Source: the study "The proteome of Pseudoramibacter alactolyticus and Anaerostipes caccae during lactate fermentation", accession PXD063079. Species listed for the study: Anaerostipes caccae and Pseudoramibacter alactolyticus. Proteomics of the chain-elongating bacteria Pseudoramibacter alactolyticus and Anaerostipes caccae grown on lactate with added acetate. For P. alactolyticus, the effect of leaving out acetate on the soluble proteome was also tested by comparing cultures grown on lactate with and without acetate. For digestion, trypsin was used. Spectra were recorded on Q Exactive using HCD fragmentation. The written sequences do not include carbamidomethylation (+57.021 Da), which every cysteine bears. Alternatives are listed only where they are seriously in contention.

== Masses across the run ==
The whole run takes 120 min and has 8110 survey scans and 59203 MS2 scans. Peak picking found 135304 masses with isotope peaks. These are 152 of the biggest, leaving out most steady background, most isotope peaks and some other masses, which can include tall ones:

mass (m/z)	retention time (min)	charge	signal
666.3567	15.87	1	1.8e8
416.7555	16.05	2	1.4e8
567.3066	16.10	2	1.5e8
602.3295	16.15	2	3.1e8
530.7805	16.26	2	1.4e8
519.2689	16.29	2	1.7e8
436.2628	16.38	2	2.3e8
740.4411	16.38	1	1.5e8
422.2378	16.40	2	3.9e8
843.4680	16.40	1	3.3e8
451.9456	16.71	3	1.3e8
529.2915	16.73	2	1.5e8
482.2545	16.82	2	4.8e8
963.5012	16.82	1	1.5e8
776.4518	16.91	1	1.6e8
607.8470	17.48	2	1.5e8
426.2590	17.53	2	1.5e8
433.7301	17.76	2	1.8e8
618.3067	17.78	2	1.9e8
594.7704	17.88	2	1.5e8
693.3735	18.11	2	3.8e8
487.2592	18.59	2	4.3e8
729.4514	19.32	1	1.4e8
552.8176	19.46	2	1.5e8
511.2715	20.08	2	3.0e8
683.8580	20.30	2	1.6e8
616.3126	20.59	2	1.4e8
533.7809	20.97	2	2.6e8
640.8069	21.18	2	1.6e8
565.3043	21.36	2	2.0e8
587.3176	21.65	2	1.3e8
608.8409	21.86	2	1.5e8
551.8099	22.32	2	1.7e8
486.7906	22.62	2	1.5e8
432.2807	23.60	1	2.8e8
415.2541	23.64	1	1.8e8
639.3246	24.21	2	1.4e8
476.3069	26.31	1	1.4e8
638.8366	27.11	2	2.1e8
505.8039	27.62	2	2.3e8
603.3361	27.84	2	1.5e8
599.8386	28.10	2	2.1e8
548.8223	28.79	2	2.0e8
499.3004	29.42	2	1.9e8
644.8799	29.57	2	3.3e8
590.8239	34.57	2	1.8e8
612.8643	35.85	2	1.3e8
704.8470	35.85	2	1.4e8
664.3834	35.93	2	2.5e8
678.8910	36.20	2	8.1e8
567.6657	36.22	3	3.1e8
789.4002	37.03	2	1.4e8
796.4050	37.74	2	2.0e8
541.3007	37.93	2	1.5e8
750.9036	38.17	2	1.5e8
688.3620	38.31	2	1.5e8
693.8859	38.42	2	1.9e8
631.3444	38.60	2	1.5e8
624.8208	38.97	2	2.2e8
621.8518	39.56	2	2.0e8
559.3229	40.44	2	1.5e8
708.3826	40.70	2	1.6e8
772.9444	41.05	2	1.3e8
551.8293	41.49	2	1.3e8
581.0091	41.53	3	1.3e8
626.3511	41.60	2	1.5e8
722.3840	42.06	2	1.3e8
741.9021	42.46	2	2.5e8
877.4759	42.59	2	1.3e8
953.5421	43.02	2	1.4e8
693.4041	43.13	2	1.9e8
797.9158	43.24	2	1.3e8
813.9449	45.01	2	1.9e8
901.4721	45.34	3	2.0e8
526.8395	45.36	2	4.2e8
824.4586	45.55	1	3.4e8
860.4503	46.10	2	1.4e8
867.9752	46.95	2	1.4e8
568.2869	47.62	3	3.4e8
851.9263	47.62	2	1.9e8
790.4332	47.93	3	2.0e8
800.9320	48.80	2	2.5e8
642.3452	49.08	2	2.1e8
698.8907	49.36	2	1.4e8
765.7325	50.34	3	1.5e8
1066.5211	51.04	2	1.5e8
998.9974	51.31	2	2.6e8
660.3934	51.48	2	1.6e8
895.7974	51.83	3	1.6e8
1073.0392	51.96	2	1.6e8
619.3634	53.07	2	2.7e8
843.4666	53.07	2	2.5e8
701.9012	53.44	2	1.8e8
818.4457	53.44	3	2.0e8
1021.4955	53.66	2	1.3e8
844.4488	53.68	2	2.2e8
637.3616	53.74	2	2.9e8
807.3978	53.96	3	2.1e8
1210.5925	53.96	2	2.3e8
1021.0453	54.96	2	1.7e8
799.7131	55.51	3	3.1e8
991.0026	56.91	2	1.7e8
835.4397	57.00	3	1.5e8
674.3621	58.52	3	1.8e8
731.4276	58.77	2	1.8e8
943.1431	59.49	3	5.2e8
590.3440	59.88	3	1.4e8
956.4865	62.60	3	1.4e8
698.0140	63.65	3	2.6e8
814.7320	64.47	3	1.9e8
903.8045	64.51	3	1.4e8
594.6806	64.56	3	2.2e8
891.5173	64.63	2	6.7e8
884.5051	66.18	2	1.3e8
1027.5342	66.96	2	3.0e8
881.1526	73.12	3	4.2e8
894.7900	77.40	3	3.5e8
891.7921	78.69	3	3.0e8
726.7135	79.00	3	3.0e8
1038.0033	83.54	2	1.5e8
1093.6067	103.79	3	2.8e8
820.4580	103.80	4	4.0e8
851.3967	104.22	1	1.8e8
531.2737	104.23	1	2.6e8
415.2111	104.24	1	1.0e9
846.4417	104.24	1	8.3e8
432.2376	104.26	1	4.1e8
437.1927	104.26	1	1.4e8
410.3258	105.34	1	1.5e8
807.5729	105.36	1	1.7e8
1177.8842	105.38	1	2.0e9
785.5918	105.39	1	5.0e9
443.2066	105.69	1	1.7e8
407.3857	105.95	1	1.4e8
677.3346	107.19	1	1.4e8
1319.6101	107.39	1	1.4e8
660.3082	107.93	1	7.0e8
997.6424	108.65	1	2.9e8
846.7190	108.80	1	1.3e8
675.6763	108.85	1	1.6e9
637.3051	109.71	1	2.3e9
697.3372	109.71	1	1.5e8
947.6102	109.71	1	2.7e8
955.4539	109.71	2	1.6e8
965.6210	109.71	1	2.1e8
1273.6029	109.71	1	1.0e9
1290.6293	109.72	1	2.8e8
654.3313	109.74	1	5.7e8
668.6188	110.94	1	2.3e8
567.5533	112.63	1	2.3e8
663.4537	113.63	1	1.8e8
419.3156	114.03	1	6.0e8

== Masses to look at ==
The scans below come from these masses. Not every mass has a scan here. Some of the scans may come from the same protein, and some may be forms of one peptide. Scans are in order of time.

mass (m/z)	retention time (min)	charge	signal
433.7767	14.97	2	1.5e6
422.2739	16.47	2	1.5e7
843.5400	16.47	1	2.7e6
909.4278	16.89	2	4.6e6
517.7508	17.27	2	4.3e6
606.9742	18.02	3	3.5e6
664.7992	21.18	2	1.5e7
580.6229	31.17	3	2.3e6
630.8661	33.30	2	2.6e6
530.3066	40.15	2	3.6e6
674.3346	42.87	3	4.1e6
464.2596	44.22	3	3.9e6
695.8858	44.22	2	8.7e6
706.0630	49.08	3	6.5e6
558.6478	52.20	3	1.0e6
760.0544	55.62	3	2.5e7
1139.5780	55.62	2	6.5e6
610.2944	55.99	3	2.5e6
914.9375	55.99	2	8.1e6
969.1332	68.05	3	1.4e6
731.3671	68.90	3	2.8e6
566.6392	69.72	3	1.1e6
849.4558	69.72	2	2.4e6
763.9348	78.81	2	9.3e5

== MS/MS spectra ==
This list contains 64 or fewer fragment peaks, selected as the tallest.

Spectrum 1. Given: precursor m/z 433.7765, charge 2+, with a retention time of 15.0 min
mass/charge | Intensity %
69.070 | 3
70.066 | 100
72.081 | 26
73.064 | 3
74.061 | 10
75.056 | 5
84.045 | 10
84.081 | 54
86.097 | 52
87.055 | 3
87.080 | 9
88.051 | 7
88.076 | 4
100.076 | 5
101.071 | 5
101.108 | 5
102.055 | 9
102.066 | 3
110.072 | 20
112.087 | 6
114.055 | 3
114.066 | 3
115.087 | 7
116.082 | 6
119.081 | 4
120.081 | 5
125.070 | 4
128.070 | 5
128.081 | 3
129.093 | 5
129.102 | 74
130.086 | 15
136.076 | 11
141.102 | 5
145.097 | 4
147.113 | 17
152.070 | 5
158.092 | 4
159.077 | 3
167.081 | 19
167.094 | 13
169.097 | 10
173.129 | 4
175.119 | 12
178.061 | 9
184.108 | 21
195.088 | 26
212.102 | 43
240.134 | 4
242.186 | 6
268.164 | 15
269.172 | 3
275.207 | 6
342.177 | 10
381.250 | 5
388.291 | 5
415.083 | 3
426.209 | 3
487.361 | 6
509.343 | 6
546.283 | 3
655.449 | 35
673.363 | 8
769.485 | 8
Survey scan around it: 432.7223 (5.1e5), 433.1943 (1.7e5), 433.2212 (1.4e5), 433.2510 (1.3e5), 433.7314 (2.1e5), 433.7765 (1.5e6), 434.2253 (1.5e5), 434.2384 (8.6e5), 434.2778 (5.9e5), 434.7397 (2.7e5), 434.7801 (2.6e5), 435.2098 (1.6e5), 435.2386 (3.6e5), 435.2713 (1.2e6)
Interpretation: PNPAVLKK
Assignment confidence: 90%
Not ruled out: n/a
Source protein: Pyruvate kinase (pyk, E6MFV3)
Ions assigned:
147.113,y1+
275.207,y2+
388.291,y3+
487.361,y4+
655.449,y6+
769.485,y7+
212.102,b2+
129.102,y1-H2O+
130.086,y1-NH3+
184.108,a2+
141.102,internal PA-CO
169.097,internal PA
242.186,internal LK
268.164,internal PAV
381.250,internal PAVL
509.343,internal PAVLK
70.066,immonium P
72.081,immonium V
84.081,immonium K-NH3
86.097,immonium L/I
87.055,immonium N
101.108,immonium K

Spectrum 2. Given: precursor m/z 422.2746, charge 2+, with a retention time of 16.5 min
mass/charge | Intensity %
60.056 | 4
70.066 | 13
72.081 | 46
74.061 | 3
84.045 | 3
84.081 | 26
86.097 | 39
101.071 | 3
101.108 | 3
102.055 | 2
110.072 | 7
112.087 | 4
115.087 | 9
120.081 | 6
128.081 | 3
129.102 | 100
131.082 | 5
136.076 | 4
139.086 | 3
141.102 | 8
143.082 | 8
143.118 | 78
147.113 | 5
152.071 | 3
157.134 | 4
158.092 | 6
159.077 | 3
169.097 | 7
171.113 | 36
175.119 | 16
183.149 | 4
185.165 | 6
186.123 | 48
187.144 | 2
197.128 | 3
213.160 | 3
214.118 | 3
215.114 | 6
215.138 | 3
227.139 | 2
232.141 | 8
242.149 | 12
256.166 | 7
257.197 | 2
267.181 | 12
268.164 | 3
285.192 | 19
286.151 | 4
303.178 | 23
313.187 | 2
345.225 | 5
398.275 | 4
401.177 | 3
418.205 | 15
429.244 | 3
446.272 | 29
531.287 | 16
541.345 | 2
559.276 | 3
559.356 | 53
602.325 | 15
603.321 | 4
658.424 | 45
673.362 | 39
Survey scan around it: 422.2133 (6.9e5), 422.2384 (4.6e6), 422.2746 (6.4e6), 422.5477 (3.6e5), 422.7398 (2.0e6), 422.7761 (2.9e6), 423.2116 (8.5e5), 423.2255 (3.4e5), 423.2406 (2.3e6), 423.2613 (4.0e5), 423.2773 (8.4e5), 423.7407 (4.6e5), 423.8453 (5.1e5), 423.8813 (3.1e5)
Interpretation: GKVITIGR
Assignment confidence: 95%
Not ruled out: n/a
Source protein: Cytidylate kinase (HMP0721_0230, E6MDZ7)
Ions assigned:
175.119,y1+
232.141,y2+
345.225,y3+
446.272,y4+
559.356,y5+
658.424,y6+
186.123,b2+
285.192,b3+
398.275,b4+
158.092,y1-NH3+
215.114,y2-NH3+
429.244,y4-NH3+
541.345,y5-H2O+
169.097,b2-NH3+
267.181,b3-H2O+
268.164,b3-NH3+
257.197,a3+
185.165,internal VI-CO
187.144,internal IT-CO
197.128,internal IT-H2O
213.160,internal VI
215.138,internal IT
72.081,immonium V
74.061,immonium T
84.081,immonium K-NH3
86.097,immonium L/I
101.108,immonium K
112.087,immonium R-NH3
Looks chimeric with: AVAAIDAGR (2+), giving b2+ 171.113, b3+ 242.149, y3+ 303.178, b4+ 313.187, y4+ 418.205, y5+ 531.287, y6+ 602.325, y7+ 673.362

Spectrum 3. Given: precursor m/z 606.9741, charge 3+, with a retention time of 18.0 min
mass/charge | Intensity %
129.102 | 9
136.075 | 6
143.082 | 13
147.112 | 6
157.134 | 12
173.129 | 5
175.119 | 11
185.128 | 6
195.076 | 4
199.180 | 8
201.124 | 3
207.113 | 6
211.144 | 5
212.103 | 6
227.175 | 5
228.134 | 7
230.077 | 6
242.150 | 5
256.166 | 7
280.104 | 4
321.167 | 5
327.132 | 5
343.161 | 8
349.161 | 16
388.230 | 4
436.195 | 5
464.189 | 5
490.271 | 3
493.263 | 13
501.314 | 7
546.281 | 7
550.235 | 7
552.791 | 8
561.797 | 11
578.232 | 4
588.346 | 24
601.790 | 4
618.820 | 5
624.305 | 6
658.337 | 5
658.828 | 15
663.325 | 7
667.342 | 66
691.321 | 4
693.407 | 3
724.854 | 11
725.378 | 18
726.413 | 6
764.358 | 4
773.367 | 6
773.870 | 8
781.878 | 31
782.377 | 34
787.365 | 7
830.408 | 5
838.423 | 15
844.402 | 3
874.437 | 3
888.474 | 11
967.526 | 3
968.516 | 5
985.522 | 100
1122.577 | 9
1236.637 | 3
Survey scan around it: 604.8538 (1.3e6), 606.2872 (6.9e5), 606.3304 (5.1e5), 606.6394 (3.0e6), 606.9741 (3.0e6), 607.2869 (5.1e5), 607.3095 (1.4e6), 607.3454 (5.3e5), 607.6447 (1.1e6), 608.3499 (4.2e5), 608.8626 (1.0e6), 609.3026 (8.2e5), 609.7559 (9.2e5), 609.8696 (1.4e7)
Interpretation: AAINDPNHPYHSLVNR as its M+1 isotope
Assignment confidence: 99%
Not ruled out: n/a
Source protein: Radical SAM domain protein (HMP0721_1723, E6MI18)
Ions assigned:
175.119,y1+
388.230,y3+
501.314,y4+
588.346,y5+
888.474,y7+
985.522,y8+
493.263,y8++
1122.577,y9+
561.797,y9++
1236.637,y10+
618.820,y10++
667.342,y11++
724.854,y12++
781.878,y13++
838.423,y14++
143.082,b2+
256.166,b3+
552.791,y9-H2O++
658.337,y11-H2O++
658.828,y11-NH3++
773.367,y13-NH3++
157.134,internal AI-CO
173.129,internal SL-CO
185.128,internal AI
201.124,internal SL
212.103,internal PN
228.134,internal IN
230.077,internal ND
327.132,internal NDP
343.161,internal IND
349.161,internal PNH
464.189,internal DPNH
136.075,immonium Y
773.870,y13-NH3++ isotope
782.377,y13++ isotope

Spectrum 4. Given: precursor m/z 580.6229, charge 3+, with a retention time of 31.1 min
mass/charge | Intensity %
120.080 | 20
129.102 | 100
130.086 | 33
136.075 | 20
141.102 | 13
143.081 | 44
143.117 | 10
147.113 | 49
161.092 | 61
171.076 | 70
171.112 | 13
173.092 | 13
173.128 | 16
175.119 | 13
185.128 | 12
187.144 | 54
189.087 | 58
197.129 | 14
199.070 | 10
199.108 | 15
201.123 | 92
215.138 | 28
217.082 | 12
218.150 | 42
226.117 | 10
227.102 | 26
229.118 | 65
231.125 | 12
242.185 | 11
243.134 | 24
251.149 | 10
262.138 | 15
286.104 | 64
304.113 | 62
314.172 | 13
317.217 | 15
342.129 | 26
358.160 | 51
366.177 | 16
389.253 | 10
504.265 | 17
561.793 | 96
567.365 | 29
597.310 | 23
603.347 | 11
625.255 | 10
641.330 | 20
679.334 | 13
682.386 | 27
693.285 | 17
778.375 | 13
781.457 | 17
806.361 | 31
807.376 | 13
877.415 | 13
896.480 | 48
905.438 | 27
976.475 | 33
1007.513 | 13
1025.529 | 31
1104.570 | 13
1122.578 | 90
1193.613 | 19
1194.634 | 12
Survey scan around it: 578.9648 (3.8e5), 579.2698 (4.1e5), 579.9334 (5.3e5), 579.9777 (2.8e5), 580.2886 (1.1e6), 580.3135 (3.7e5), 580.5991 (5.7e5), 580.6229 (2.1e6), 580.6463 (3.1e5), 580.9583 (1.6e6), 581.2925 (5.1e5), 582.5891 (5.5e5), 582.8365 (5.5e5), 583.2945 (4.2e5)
Interpretation: STDLEAPEDVDHLVAK as its M+1 isotope
Assignment confidence: 99%
Not ruled out: n/a
Source protein: Radical SAM domain protein (HMP0721_1723, E6MI18)
Ions assigned:
147.113,y1+
218.150,y2+
317.217,y3+
567.365,y5+
682.386,y6+
781.457,y7+
896.480,y8+
1025.529,y9+
1122.578,y10+
561.793,y10++
1193.613,y11+
597.310,y11++
189.087,b2+
304.113,b3+
129.102,y1-H2O+
130.086,y1-NH3+
201.123,y2-NH3+
1007.513,y9-H2O+
504.265,y9-H2O++
1104.570,y10-H2O+
171.076,b2-H2O+
286.104,b3-H2O+
161.092,a2+
143.117,internal VA-CO
171.112,internal VA
199.070,internal TD-H2O
199.108,internal PE-CO
215.138,internal LE-CO
217.082,internal TD
227.102,internal PE
229.118,internal DL
243.134,internal LE
251.149,internal HL
314.172,internal LEA
342.129,internal PED
358.160,internal DLE
366.177,internal DHL
693.285,internal PEDVDH

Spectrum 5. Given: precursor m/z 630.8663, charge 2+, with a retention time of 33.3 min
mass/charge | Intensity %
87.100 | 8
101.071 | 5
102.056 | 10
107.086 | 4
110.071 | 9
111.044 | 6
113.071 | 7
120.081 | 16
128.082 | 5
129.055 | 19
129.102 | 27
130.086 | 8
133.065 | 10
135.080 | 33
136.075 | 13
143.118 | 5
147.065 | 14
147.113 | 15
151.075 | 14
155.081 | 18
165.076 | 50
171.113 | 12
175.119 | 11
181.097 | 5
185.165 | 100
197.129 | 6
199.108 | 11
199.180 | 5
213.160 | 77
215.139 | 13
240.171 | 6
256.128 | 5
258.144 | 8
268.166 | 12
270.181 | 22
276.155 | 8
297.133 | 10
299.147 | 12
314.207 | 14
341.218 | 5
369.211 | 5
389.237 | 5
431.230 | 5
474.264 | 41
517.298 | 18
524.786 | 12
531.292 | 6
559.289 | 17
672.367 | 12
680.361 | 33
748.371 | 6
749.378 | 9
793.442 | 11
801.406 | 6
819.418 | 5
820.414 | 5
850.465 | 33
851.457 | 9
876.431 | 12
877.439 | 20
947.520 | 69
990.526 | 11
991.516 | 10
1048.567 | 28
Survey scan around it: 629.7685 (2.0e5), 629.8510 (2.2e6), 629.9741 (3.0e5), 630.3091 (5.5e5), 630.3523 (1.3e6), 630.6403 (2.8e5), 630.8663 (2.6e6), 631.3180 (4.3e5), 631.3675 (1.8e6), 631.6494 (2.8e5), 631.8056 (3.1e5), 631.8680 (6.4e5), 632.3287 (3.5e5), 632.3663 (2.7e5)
Interpretation: VITPGIYGAIEK
Assignment confidence: 99%
Not ruled out: n/a
Source protein: Pyruvate kinase (pyk, E6MFV3)
Ions assigned:
147.113,y1+
276.155,y2+
389.237,y3+
517.298,y5+
680.361,y6+
793.442,y7+
850.465,y8+
947.520,y9+
474.264,y9++
1048.567,y10+
524.786,y10++
213.160,b2+
314.207,b3+
129.102,y1-H2O+
130.086,y1-NH3+
258.144,y2-H2O+
185.165,a2+
143.118,internal GI-CO
155.081,internal PG
171.113,internal GI
181.097,internal TP-H2O
197.129,internal IT-H2O
199.108,internal TP
215.139,internal IT
256.128,internal TPG
268.166,internal PGI
369.211,internal ITPG
431.230,internal PGIY
559.289,internal PGIYGA
102.056,immonium E
136.075,immonium Y

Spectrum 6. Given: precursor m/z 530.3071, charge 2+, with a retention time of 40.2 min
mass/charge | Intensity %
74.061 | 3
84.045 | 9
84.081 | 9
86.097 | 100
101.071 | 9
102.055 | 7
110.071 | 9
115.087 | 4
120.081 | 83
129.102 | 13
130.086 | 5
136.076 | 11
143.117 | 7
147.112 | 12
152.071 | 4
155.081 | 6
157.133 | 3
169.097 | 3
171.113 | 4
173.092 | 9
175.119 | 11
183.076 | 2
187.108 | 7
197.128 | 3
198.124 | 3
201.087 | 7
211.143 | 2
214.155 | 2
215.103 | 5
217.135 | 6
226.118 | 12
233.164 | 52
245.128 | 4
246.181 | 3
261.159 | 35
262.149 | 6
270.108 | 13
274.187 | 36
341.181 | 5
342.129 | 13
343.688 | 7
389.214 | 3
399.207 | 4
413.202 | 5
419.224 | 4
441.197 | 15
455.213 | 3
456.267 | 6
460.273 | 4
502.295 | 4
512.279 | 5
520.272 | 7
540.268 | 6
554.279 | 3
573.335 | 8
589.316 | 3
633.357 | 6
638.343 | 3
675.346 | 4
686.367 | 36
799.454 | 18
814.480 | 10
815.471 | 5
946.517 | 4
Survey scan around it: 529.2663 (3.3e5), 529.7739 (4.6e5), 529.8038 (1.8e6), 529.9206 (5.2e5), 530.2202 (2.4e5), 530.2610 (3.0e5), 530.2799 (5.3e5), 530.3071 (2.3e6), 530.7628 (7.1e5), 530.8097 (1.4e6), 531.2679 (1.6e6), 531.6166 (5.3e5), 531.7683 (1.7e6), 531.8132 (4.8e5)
Interpretation: LFLPEDVVK
Assignment confidence: 98%
Not ruled out: n/a
Source protein: Anaerobic ribonucleoside-triphosphate reductase (nrdD, E6MF34)
Ions assigned:
147.112,y1+
246.181,y2+
460.273,y4+
589.316,y5+
686.367,y6+
343.688,y6++
799.454,y7+
946.517,y8+
261.159,b2+
129.102,y1-H2O+
130.086,y1-NH3+
233.164,a2+
187.108,internal DV-CO
211.143,internal LP
215.103,internal DV
342.129,internal PED
441.197,internal PEDV
455.213,internal LPED
540.268,internal PEDVV
84.045,immonium E-H2O
84.081,immonium K-NH3
86.097,immonium L/I
102.055,immonium E
120.081,immonium F

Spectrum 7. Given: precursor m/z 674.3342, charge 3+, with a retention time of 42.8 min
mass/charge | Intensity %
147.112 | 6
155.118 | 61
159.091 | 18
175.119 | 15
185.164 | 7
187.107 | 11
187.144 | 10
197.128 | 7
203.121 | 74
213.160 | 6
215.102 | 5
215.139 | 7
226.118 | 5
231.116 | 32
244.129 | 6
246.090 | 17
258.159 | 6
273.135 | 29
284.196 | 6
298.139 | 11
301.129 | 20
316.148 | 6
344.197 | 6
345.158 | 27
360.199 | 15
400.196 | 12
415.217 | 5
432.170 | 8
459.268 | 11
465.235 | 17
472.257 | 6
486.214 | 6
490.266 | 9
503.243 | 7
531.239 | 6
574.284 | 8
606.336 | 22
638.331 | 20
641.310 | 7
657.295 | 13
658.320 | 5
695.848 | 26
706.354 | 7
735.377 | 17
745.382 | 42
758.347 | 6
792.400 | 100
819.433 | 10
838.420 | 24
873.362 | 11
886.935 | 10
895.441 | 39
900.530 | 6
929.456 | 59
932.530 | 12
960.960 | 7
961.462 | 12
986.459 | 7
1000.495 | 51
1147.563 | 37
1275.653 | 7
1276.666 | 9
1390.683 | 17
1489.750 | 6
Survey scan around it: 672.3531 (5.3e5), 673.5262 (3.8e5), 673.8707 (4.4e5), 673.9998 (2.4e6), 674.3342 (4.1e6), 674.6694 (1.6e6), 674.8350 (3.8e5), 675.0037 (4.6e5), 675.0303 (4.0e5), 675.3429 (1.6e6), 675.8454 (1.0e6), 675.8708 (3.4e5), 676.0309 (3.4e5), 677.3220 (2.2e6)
Interpretation: VMNWVDKFAHGEFVGQR as its M+1 isotope
Assignment confidence: 99%
Not ruled out: n/a
Source protein: Radical SAM domain protein (HMP0721_1723, E6MI18)
Ions assigned:
175.119,y1+
360.199,y3+
459.268,y4+
606.336,y5+
735.377,y6+
792.400,y7+
929.456,y8+
465.235,y8++
1000.495,y9+
1147.563,y10+
574.284,y10++
1275.653,y11+
638.331,y11++
1390.683,y12+
695.848,y12++
1489.750,y13+
745.382,y13++
838.420,y14++
895.441,y15++
960.960,y16++
231.116,b2+
345.158,b3+
531.239,b4+
886.935,y15-NH3++
203.121,a2+
503.243,a4+
187.107,internal VD-CO
215.102,internal VD
244.129,internal DK
246.090,internal MN
273.135,internal NW-CO
301.129,internal NW
400.196,internal NWV
432.170,internal MNW
490.266,internal VDKF
159.091,immonium W
961.462,y16++ isotope
1276.666,y11+ isotope

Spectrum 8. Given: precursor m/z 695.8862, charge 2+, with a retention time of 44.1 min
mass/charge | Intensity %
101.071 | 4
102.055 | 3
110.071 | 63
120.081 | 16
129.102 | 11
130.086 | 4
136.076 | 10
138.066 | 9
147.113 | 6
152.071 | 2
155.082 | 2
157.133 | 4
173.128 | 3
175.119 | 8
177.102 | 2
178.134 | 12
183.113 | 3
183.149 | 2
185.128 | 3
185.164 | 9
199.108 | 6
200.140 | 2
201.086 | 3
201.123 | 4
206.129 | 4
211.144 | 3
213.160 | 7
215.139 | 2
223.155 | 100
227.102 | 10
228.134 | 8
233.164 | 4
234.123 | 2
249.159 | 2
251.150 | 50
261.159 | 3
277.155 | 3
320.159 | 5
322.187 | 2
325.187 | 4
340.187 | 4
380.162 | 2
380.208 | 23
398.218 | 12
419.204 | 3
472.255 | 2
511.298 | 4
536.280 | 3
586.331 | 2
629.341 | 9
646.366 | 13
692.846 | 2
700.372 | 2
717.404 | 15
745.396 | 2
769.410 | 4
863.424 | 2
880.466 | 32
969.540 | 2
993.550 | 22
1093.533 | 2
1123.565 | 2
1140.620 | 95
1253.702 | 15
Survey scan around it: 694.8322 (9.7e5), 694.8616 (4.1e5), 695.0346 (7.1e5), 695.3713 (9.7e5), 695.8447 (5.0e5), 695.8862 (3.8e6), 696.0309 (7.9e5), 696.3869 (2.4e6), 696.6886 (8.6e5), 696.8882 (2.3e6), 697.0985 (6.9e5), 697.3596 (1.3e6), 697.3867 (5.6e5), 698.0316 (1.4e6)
Interpretation: HIFIYAPLNFR
Assignment confidence: 99%
Not ruled out: n/a
Source protein: Cytidylate kinase (HMP0721_0230, E6MDZ7)
Ions assigned:
175.119,y1+
322.187,y2+
646.366,y5+
717.404,y6+
880.466,y7+
993.550,y8+
1140.620,y9+
1253.702,y10+
251.150,b2+
398.218,b3+
511.298,b4+
745.396,b6+
419.204,y3-NH3+
629.341,y5-NH3+
700.372,y6-NH3+
380.208,b3-H2O+
223.155,a2+
183.149,internal PL-CO
200.140,internal LN-CO
211.144,internal PL
228.134,internal LN
233.164,internal IF-CO
249.159,internal IY-CO
261.159,internal IF
277.155,internal IY
325.187,internal PLN
472.255,internal PLNF
110.071,immonium H
120.081,immonium F
136.076,immonium Y

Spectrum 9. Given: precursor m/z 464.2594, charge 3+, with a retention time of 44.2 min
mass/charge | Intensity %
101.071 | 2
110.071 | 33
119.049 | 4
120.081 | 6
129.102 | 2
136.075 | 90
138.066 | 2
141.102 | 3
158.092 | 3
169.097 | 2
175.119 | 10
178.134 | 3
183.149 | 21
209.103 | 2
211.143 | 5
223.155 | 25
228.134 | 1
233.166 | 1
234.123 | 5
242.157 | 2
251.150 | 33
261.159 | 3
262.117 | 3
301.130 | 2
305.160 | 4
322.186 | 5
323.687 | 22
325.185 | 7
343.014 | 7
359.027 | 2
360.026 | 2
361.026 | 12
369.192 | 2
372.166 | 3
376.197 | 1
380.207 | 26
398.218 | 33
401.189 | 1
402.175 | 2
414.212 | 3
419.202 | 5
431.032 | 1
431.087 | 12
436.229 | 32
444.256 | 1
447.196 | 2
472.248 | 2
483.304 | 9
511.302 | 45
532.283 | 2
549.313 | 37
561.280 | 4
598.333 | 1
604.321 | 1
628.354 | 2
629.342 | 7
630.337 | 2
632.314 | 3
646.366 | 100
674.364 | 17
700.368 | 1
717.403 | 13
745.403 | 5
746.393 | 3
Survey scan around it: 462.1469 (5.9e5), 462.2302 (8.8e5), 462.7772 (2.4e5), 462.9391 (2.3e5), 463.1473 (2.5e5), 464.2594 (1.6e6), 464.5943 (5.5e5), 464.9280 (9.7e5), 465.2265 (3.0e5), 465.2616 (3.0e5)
The same neutral mass as scan 8, in a different charge state and at about the same time. Recurring here: that scan's b2+, b3+, b4+, b6+, y1+, y2+, y5+ and y6+.
Interpretation: HIFIYAPLNFR
Assignment confidence: 99%
Not ruled out: n/a
Source protein: Cytidylate kinase (HMP0721_0230, E6MDZ7)
Ions assigned:
175.119,y1+
322.186,y2+
436.229,y3+
549.313,y4+
646.366,y5+
323.687,y5++
717.403,y6+
251.150,b2+
398.218,b3+
511.302,b4+
674.364,b5+
745.403,b6+
158.092,y1-NH3+
305.160,y2-NH3+
419.202,y3-NH3+
532.283,y4-NH3+
629.342,y5-NH3+
380.207,b3-H2O+
223.155,a2+
483.304,a4+
141.102,internal AP-CO
169.097,internal AP
183.149,internal PL-CO
211.143,internal PL
228.134,internal LN
233.166,internal IF-CO
234.123,internal NF-CO
261.159,internal IF
262.117,internal NF
325.185,internal PLN
110.071,immonium H
120.081,immonium F
136.075,immonium Y

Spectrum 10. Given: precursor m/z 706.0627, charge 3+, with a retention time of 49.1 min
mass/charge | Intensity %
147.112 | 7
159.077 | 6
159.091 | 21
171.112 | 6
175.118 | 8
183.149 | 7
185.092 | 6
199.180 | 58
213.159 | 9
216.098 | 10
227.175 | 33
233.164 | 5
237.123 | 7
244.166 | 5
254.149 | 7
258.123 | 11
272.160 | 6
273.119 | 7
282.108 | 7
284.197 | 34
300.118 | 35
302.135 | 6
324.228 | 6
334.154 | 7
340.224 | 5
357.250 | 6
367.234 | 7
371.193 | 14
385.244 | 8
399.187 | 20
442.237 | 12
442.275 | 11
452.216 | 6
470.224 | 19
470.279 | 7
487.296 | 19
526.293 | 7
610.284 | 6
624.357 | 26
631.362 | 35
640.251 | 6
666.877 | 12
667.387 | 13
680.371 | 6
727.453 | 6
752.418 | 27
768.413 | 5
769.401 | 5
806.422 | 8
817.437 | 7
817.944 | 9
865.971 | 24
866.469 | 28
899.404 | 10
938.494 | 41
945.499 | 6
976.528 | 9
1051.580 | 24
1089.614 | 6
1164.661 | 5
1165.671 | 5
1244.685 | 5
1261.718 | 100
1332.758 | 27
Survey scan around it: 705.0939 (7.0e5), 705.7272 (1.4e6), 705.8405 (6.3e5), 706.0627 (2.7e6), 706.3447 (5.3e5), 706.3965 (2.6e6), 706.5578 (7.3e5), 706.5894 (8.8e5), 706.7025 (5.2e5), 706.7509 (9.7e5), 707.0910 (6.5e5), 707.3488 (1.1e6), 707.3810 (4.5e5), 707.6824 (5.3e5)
Interpretation: LLGTPSDVAPILWQHGALAR as its M+1 isotope
Assignment confidence: 99%
Not ruled out: n/a
Source protein: Anaerobic ribonucleoside-triphosphate reductase (nrdD, E6MF34)
Ions assigned:
175.118,y1+
487.296,y5+
624.357,y6+
752.418,y7+
938.494,y8+
1051.580,y9+
526.293,y9++
1164.661,y10+
1261.718,y11+
631.362,y11++
1332.758,y12+
666.877,y12++
817.437,y15++
865.971,y16++
227.175,b2+
284.197,b3+
385.244,b4+
1244.685,y11-NH3+
367.234,b4-H2O+
806.422,b15-NH3++
199.180,a2+
357.250,a4+
159.077,internal GT
171.112,internal LG
185.092,internal PS
254.149,internal LGT-H2O
272.160,internal LGT
282.108,internal PSD-H2O
300.118,internal PSD
302.135,internal SDV
324.228,internal PIL
399.187,internal PSDV
470.224,internal PSDVA
159.091,immonium W
817.944,y15++ isotope
866.469,y16++ isotope
1165.671,y10+ isotope

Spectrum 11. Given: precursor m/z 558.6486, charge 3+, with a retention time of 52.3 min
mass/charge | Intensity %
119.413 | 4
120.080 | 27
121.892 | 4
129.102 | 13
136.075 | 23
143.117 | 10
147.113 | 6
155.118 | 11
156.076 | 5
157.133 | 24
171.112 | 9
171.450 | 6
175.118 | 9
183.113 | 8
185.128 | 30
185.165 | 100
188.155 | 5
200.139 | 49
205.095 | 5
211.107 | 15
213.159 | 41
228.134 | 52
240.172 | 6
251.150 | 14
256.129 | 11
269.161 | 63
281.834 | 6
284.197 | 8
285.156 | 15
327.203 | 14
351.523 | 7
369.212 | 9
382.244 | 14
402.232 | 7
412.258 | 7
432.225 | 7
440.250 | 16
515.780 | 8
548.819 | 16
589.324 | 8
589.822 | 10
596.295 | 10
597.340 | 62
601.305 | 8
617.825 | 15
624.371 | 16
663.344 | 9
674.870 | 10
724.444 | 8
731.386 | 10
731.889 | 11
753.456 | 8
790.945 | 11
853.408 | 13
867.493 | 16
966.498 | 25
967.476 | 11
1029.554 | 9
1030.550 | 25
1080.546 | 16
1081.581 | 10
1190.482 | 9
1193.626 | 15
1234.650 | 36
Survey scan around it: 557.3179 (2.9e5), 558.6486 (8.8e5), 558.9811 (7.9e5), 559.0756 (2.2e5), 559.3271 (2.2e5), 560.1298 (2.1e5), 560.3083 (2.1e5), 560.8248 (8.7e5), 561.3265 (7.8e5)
Interpretation: VLNIGFYDKEIIHL
Assignment confidence: 99%
Not ruled out: n/a
Source protein: Cytidylate kinase (HMP0721_0230, E6MDZ7)
Ions assigned:
269.161,y2+
382.244,y3+
624.371,y5+
867.493,y7+
1030.550,y8+
515.780,y8++
1234.650,y10+
617.825,y10++
731.386,y12++
213.159,b2+
327.203,b3+
251.150,y2-H2O+
185.165,a2+
285.156,internal NIG
432.225,internal NIGF
120.080,immonium F
136.075,immonium Y
731.889,y12++ isotope

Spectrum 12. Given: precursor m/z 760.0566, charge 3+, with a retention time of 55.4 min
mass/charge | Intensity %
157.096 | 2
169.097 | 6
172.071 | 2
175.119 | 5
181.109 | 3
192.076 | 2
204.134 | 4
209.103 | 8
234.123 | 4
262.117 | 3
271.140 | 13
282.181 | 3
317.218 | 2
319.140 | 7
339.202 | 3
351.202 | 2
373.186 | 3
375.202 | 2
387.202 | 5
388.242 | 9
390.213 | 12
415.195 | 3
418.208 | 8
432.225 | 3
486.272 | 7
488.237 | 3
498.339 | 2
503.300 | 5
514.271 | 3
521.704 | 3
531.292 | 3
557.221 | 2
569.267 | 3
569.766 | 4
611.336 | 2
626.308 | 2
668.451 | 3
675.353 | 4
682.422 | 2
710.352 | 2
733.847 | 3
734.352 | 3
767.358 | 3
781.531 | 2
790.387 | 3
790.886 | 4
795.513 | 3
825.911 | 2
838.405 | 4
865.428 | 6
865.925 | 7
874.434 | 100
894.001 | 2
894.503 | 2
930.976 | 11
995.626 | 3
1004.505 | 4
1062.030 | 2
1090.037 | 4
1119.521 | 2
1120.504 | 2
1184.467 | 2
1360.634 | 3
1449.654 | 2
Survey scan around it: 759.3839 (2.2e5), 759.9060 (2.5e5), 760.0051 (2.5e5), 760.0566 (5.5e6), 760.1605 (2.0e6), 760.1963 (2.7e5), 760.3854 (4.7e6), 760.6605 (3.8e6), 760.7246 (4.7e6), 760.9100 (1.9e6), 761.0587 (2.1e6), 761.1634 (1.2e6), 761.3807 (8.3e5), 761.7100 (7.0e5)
Interpretation: VGNFIPAISLEGFEEATDGRR
Assignment confidence: 99%
Not ruled out: n/a
Source protein: Radical SAM domain protein (HMP0721_1723, E6MI18)
Ions assigned:
175.119,y1+
388.242,y3+
675.353,y6+
569.267,y10++
733.847,y13++
790.387,y14++
825.911,y15++
874.434,y16++
930.976,y17++
1004.505,y18++
1090.037,y20++
157.096,b2+
271.140,b3+
418.208,b4+
531.292,b5+
1119.521,y10-H2O+
1120.504,y10-NH3+
1449.654,y13-NH3+
865.428,y16-H2O++
865.925,y16-NH3++
514.271,b5-NH3+
390.213,a4+
503.300,a5+
169.097,internal PA
172.071,internal GN
234.123,internal NF-CO
262.117,internal NF
282.181,internal IPA
319.140,internal GNF
375.202,internal NFI
432.225,internal GNFI
611.336,internal PAISLE
734.352,y13++ isotope
790.886,y14++ isotope

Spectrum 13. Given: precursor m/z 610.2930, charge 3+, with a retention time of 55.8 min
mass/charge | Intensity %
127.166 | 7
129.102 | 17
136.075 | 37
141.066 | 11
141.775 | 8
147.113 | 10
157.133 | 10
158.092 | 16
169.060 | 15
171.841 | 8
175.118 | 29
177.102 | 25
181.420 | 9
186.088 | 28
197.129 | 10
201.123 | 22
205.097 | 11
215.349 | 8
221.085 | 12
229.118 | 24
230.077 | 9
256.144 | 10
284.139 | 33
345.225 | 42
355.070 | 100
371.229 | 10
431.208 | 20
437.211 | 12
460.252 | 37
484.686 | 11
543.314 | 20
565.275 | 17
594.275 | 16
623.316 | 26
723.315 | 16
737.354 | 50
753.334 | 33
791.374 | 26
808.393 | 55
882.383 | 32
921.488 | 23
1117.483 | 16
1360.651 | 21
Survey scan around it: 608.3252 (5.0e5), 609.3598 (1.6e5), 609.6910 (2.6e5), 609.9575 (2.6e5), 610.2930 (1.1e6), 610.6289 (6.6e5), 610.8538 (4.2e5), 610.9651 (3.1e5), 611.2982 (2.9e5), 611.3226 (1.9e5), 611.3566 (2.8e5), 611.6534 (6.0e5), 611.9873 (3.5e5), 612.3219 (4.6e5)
Interpretation: ANPWFYEIANYDIGR
Assignment confidence: 99%
Not ruled out: n/a
Source protein: Cytidylate kinase (HMP0721_0230, E6MDZ7)
Ions assigned:
175.118,y1+
345.225,y3+
460.252,y4+
623.316,y5+
737.354,y6+
808.393,y7+
921.488,y8+
1360.651,y11+
186.088,b2+
791.374,y7-NH3+
169.060,b2-NH3+
158.092,a2+
201.123,internal DI-CO
229.118,internal DI
256.144,internal PW-CO
284.139,internal PW
431.208,internal PWF
594.275,internal PWFY
723.315,internal PWFYE
136.075,immonium Y

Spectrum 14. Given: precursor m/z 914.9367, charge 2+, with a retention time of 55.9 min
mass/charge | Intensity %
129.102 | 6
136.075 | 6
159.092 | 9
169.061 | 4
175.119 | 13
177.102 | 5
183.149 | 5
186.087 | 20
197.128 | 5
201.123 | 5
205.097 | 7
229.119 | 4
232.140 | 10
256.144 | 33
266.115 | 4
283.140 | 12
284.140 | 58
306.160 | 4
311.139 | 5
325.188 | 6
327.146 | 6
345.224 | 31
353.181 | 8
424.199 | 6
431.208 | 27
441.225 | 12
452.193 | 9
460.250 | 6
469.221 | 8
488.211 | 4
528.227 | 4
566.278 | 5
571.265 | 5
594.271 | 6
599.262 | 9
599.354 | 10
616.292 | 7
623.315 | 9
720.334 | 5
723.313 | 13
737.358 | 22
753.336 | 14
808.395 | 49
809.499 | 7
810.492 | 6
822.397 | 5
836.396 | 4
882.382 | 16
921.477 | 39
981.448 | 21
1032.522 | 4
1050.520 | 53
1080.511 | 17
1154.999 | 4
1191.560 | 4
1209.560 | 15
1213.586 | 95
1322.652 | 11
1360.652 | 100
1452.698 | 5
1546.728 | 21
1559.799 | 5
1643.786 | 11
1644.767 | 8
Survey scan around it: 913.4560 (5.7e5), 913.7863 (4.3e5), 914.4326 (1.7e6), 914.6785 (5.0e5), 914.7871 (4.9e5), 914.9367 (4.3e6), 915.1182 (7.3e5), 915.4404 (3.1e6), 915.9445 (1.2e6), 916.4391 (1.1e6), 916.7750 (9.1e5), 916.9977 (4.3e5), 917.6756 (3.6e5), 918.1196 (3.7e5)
The same neutral mass as scan 13, at another charge and at about the same time. Recurring here: scan 13's y1+, y3+, y4+, y5+, y6+, y7+, y8+ and y11+.
Interpretation: ANPWFYEIANYDIGR
Assignment confidence: 99%
Not ruled out: n/a
Source protein: Cytidylate kinase (HMP0721_0230, E6MDZ7)
Ions assigned:
175.119,y1+
232.140,y2+
345.224,y3+
460.250,y4+
623.315,y5+
737.358,y6+
808.395,y7+
921.477,y8+
1050.520,y9+
1213.586,y10+
1360.652,y11+
1546.728,y12+
1643.786,y13+
822.397,y13++
186.087,b2+
283.140,b3+
469.221,b4+
616.292,b5+
720.334,y6-NH3+
169.061,b2-NH3+
266.115,b3-NH3+
452.193,b4-NH3+
599.262,b5-NH3+
441.225,a4+
201.123,internal DI-CO
229.119,internal DI
256.144,internal PW-CO
284.140,internal PW
311.139,internal FY
431.208,internal PWF
594.271,internal PWFY
723.313,internal PWFYE
836.396,internal PWFYEI
136.075,immonium Y
159.092,immonium W

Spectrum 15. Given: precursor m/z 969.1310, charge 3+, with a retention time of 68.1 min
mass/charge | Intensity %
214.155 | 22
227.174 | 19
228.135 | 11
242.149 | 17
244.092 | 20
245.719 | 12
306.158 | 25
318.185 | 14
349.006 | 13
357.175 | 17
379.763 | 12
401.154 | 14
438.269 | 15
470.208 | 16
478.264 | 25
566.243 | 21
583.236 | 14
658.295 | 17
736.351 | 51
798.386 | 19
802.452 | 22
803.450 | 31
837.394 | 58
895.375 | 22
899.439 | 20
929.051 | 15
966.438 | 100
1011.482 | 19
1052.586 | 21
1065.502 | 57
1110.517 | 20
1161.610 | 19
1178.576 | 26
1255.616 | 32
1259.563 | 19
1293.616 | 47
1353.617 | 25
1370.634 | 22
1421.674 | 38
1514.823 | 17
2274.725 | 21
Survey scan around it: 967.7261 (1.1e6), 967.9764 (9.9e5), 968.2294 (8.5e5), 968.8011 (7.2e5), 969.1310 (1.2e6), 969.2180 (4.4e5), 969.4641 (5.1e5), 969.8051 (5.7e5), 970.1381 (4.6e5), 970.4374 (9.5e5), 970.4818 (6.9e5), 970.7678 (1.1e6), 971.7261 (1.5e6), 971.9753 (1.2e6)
Interpretation: QISAYQHAAGVEDIQDLVETGIMEMR as its M+1 isotope
Assignment confidence: 95%
Not ruled out: n/a
Source protein: Anaerobic ribonucleoside-triphosphate reductase (nrdD, E6MF34)
Ions assigned:
306.158,y2+
566.243,y4+
736.351,y6+
837.394,y7+
966.438,y8+
1065.502,y9+
1178.576,y10+
1293.616,y11+
1421.674,y12+
242.149,b2+
899.439,b8+
1255.616,b12+
1370.634,b13+
1353.617,b13-NH3+
214.155,a2+
228.135,internal AGV
244.092,internal QD
357.175,internal DIQ

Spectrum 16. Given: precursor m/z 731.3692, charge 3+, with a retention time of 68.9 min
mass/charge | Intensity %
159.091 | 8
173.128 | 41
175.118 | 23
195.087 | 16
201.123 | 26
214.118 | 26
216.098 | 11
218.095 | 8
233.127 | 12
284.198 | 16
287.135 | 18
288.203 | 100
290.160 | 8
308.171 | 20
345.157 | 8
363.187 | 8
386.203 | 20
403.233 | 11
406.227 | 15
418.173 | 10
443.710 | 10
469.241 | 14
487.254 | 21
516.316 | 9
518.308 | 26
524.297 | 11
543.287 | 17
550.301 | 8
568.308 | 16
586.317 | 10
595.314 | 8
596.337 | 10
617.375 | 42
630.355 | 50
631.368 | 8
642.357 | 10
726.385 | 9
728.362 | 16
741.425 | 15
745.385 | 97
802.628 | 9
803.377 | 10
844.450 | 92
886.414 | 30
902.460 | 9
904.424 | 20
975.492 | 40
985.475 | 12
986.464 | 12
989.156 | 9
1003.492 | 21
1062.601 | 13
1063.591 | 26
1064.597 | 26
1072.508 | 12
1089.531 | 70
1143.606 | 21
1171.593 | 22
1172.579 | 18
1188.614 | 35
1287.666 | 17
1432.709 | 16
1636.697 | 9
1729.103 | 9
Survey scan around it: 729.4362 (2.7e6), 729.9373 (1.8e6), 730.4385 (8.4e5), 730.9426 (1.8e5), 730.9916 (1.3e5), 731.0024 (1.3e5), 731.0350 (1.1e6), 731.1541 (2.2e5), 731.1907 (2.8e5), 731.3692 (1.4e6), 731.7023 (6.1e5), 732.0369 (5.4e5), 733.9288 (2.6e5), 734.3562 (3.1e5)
Interpretation: TVTNAVCSAVVNMVDNLDIR as its M+1 isotope
Assignment confidence: 99%
Not ruled out: n/a
Source protein: Pyruvate kinase (pyk, E6MFV3)
Ions assigned:
175.118,y1+
288.203,y2+
403.233,y3+
516.316,y4+
630.355,y5+
745.385,y6+
844.450,y7+
975.492,y8+
1089.531,y9+
1188.614,y10+
1287.666,y11+
803.377,y14++
201.123,b2+
487.254,b5+
586.317,b6+
904.424,b9+
1003.492,b10+
386.203,y3-NH3+
728.362,y6-NH3+
1072.508,y9-NH3+
1171.593,y10-NH3+
469.241,b5-H2O+
568.308,b6-H2O+
886.414,b9-H2O+
985.475,b10-H2O+
986.464,b10-NH3+
173.128,a2+
214.118,internal VN
216.098,internal TN
287.135,internal TNA
345.157,internal VNM
418.173,internal AVCS

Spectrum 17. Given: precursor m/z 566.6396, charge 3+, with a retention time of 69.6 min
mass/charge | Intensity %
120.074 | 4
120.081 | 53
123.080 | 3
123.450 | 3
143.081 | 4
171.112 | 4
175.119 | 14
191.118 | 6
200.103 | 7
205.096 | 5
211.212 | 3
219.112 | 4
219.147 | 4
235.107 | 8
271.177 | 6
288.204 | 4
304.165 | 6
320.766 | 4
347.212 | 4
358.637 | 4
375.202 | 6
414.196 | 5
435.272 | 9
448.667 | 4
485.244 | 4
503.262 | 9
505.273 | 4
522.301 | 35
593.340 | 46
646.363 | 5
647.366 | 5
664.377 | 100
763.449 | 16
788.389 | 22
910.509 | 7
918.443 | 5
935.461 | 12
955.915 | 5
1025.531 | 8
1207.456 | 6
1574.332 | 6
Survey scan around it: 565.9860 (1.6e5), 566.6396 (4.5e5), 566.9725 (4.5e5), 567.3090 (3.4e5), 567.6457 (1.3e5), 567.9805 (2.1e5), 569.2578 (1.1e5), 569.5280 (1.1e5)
Interpretation: FGVAQGIDFVAASFIR
Assignment confidence: 99%
Not ruled out: n/a
Source protein: Pyruvate kinase (pyk, E6MFV3)
Ions assigned:
175.119,y1+
288.204,y2+
435.272,y3+
522.301,y4+
593.340,y5+
664.377,y6+
763.449,y7+
910.509,y8+
1025.531,y9+
205.096,b2+
304.165,b3+
375.202,b4+
503.262,b5+
788.389,b8+
935.461,b9+
271.177,y2-NH3+
505.273,y4-NH3+
646.363,y6-H2O+
485.244,b5-H2O+
918.443,b9-NH3+
143.081,internal AA
171.112,internal VA
200.103,internal AQ
235.107,internal SF
414.196,internal QGID
120.081,immonium F

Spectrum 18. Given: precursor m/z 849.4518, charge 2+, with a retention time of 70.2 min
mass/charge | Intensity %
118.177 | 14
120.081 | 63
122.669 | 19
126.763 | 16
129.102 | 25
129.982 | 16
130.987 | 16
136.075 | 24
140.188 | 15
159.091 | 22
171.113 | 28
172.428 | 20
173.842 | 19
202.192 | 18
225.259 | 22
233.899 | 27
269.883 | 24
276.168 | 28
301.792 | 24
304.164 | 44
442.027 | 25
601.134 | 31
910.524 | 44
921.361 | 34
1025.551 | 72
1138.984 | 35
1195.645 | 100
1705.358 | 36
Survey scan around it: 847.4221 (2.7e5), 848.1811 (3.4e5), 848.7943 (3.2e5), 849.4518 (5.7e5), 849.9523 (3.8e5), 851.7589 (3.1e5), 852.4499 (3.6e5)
Same neutral mass as scan 17, at another charge. Recurring here: scan 17's b3+, y8+ and y9+.
Interpretation: FGVAQGIDFVAASFIR
Assignment confidence: 90%
Not ruled out: n/a
Source protein: Pyruvate kinase (pyk, E6MFV3)
Ions assigned:
910.524,y8+
1025.551,y9+
1195.645,y11+
304.164,b3+
276.168,a3+
171.113,internal VA
120.081,immonium F

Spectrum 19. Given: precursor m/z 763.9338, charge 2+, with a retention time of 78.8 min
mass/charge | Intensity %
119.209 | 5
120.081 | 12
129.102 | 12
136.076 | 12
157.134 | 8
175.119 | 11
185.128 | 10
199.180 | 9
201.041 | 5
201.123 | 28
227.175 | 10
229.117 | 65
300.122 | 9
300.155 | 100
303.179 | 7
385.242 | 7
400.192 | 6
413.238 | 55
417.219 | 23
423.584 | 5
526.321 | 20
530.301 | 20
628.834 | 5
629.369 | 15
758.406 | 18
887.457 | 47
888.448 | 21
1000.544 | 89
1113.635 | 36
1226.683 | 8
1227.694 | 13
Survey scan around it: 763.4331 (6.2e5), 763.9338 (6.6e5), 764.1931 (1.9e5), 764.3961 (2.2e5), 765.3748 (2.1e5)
Interpretation: DLALIIEEVLNQR as its M+1 isotope
Assignment confidence: 99%
Not ruled out: n/a
Source protein: Anaerobic ribonucleoside-triphosphate reductase (nrdD, E6MF34)
Ions assigned:
175.119,y1+
303.179,y2+
417.219,y3+
530.301,y4+
629.369,y5+
758.406,y6+
887.457,y7+
1000.544,y8+
1113.635,y9+
229.117,b2+
300.155,b3+
413.238,b4+
526.321,b5+
400.192,y3-NH3+
201.123,a2+
385.242,a4+
157.134,internal LA-CO
185.128,internal LA
199.180,internal LI-CO
227.175,internal LI

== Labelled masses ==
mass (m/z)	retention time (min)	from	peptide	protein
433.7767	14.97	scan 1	PNPAVLKK	pyk
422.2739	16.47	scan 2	GKVITIGR	Cytidylate kinase (E6MDZ7)
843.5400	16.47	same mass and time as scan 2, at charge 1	GKVITIGR	Cytidylate kinase (E6MDZ7)
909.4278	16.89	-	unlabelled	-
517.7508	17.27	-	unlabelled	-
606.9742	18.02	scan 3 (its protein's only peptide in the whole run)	AAINDPNHPYHSLVNR as its M+1 isotope	Radical SAM domain protein (E6MI18) (rests on one peptide)
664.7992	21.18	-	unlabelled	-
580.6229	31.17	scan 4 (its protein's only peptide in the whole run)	STDLEAPEDVDHLVAK as its M+1 isotope	Radical SAM domain protein (E6MI18) (rests on one peptide)
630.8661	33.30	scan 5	VITPGIYGAIEK	pyk
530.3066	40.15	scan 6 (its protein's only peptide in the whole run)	LFLPEDVVK	nrdD (rests on one peptide)
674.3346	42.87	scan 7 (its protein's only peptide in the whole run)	VMNWVDKFAHGEFVGQR as its M+1 isotope	Radical SAM domain protein (E6MI18) (rests on one peptide)
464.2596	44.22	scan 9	HIFIYAPLNFR	Cytidylate kinase (E6MDZ7)
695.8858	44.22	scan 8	HIFIYAPLNFR	Cytidylate kinase (E6MDZ7)
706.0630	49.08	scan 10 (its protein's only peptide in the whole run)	LLGTPSDVAPILWQHGALAR as its M+1 isotope	nrdD (rests on one peptide)
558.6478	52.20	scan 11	VLNIGFYDKEIIHL	Cytidylate kinase (E6MDZ7)
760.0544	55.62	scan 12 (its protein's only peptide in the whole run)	VGNFIPAISLEGFEEATDGRR	Radical SAM domain protein (E6MI18) (rests on one peptide)
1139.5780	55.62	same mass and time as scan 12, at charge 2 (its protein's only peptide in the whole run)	VGNFIPAISLEGFEEATDGRR	Radical SAM domain protein (E6MI18) (rests on one peptide)
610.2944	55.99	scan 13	ANPWFYEIANYDIGR	Cytidylate kinase (E6MDZ7)
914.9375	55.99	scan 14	ANPWFYEIANYDIGR	Cytidylate kinase (E6MDZ7)
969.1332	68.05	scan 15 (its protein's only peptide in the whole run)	QISAYQHAAGVEDIQDLVETGIMEMR as its M+1 isotope	nrdD (rests on one peptide)
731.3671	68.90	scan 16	TVTNAVCSAVVNMVDNLDIR as its M+1 isotope	pyk
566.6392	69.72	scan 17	FGVAQGIDFVAASFIR	pyk
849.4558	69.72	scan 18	FGVAQGIDFVAASFIR	pyk
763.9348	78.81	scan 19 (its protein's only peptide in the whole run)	DLALIIEEVLNQR as its M+1 isotope	nrdD (rests on one peptide)

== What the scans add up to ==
- Scans 1, 5, 16, 17 and 18: 4 peptides of Pyruvate kinase (pyk, E6MFV3). These scans cover residues 2-9, 184-199, 357-376 and 515-526 of its 588 residues.
- Scans 2, 8, 9, 11, 13 and 14: 4 peptides of Cytidylate kinase (HMP0721_0230, E6MDZ7). These scans cover residues 8-15, 31-44, 64-78 and 126-136 of its 205 residues.
- Scans 3, 4, 7 and 12: 4 peptides of Radical SAM domain protein (HMP0721_1723, E6MI18). These scans cover residues 31-47, 52-67, 202-222 and 409-424 of its 475 residues.
- Scans 6, 10, 15 and 19: 4 peptides of Anaerobic ribonucleoside-triphosphate reductase (nrdD, E6MF34). These scans cover residues 51-76, 146-154, 315-327 and 468-487 of its 725 residues.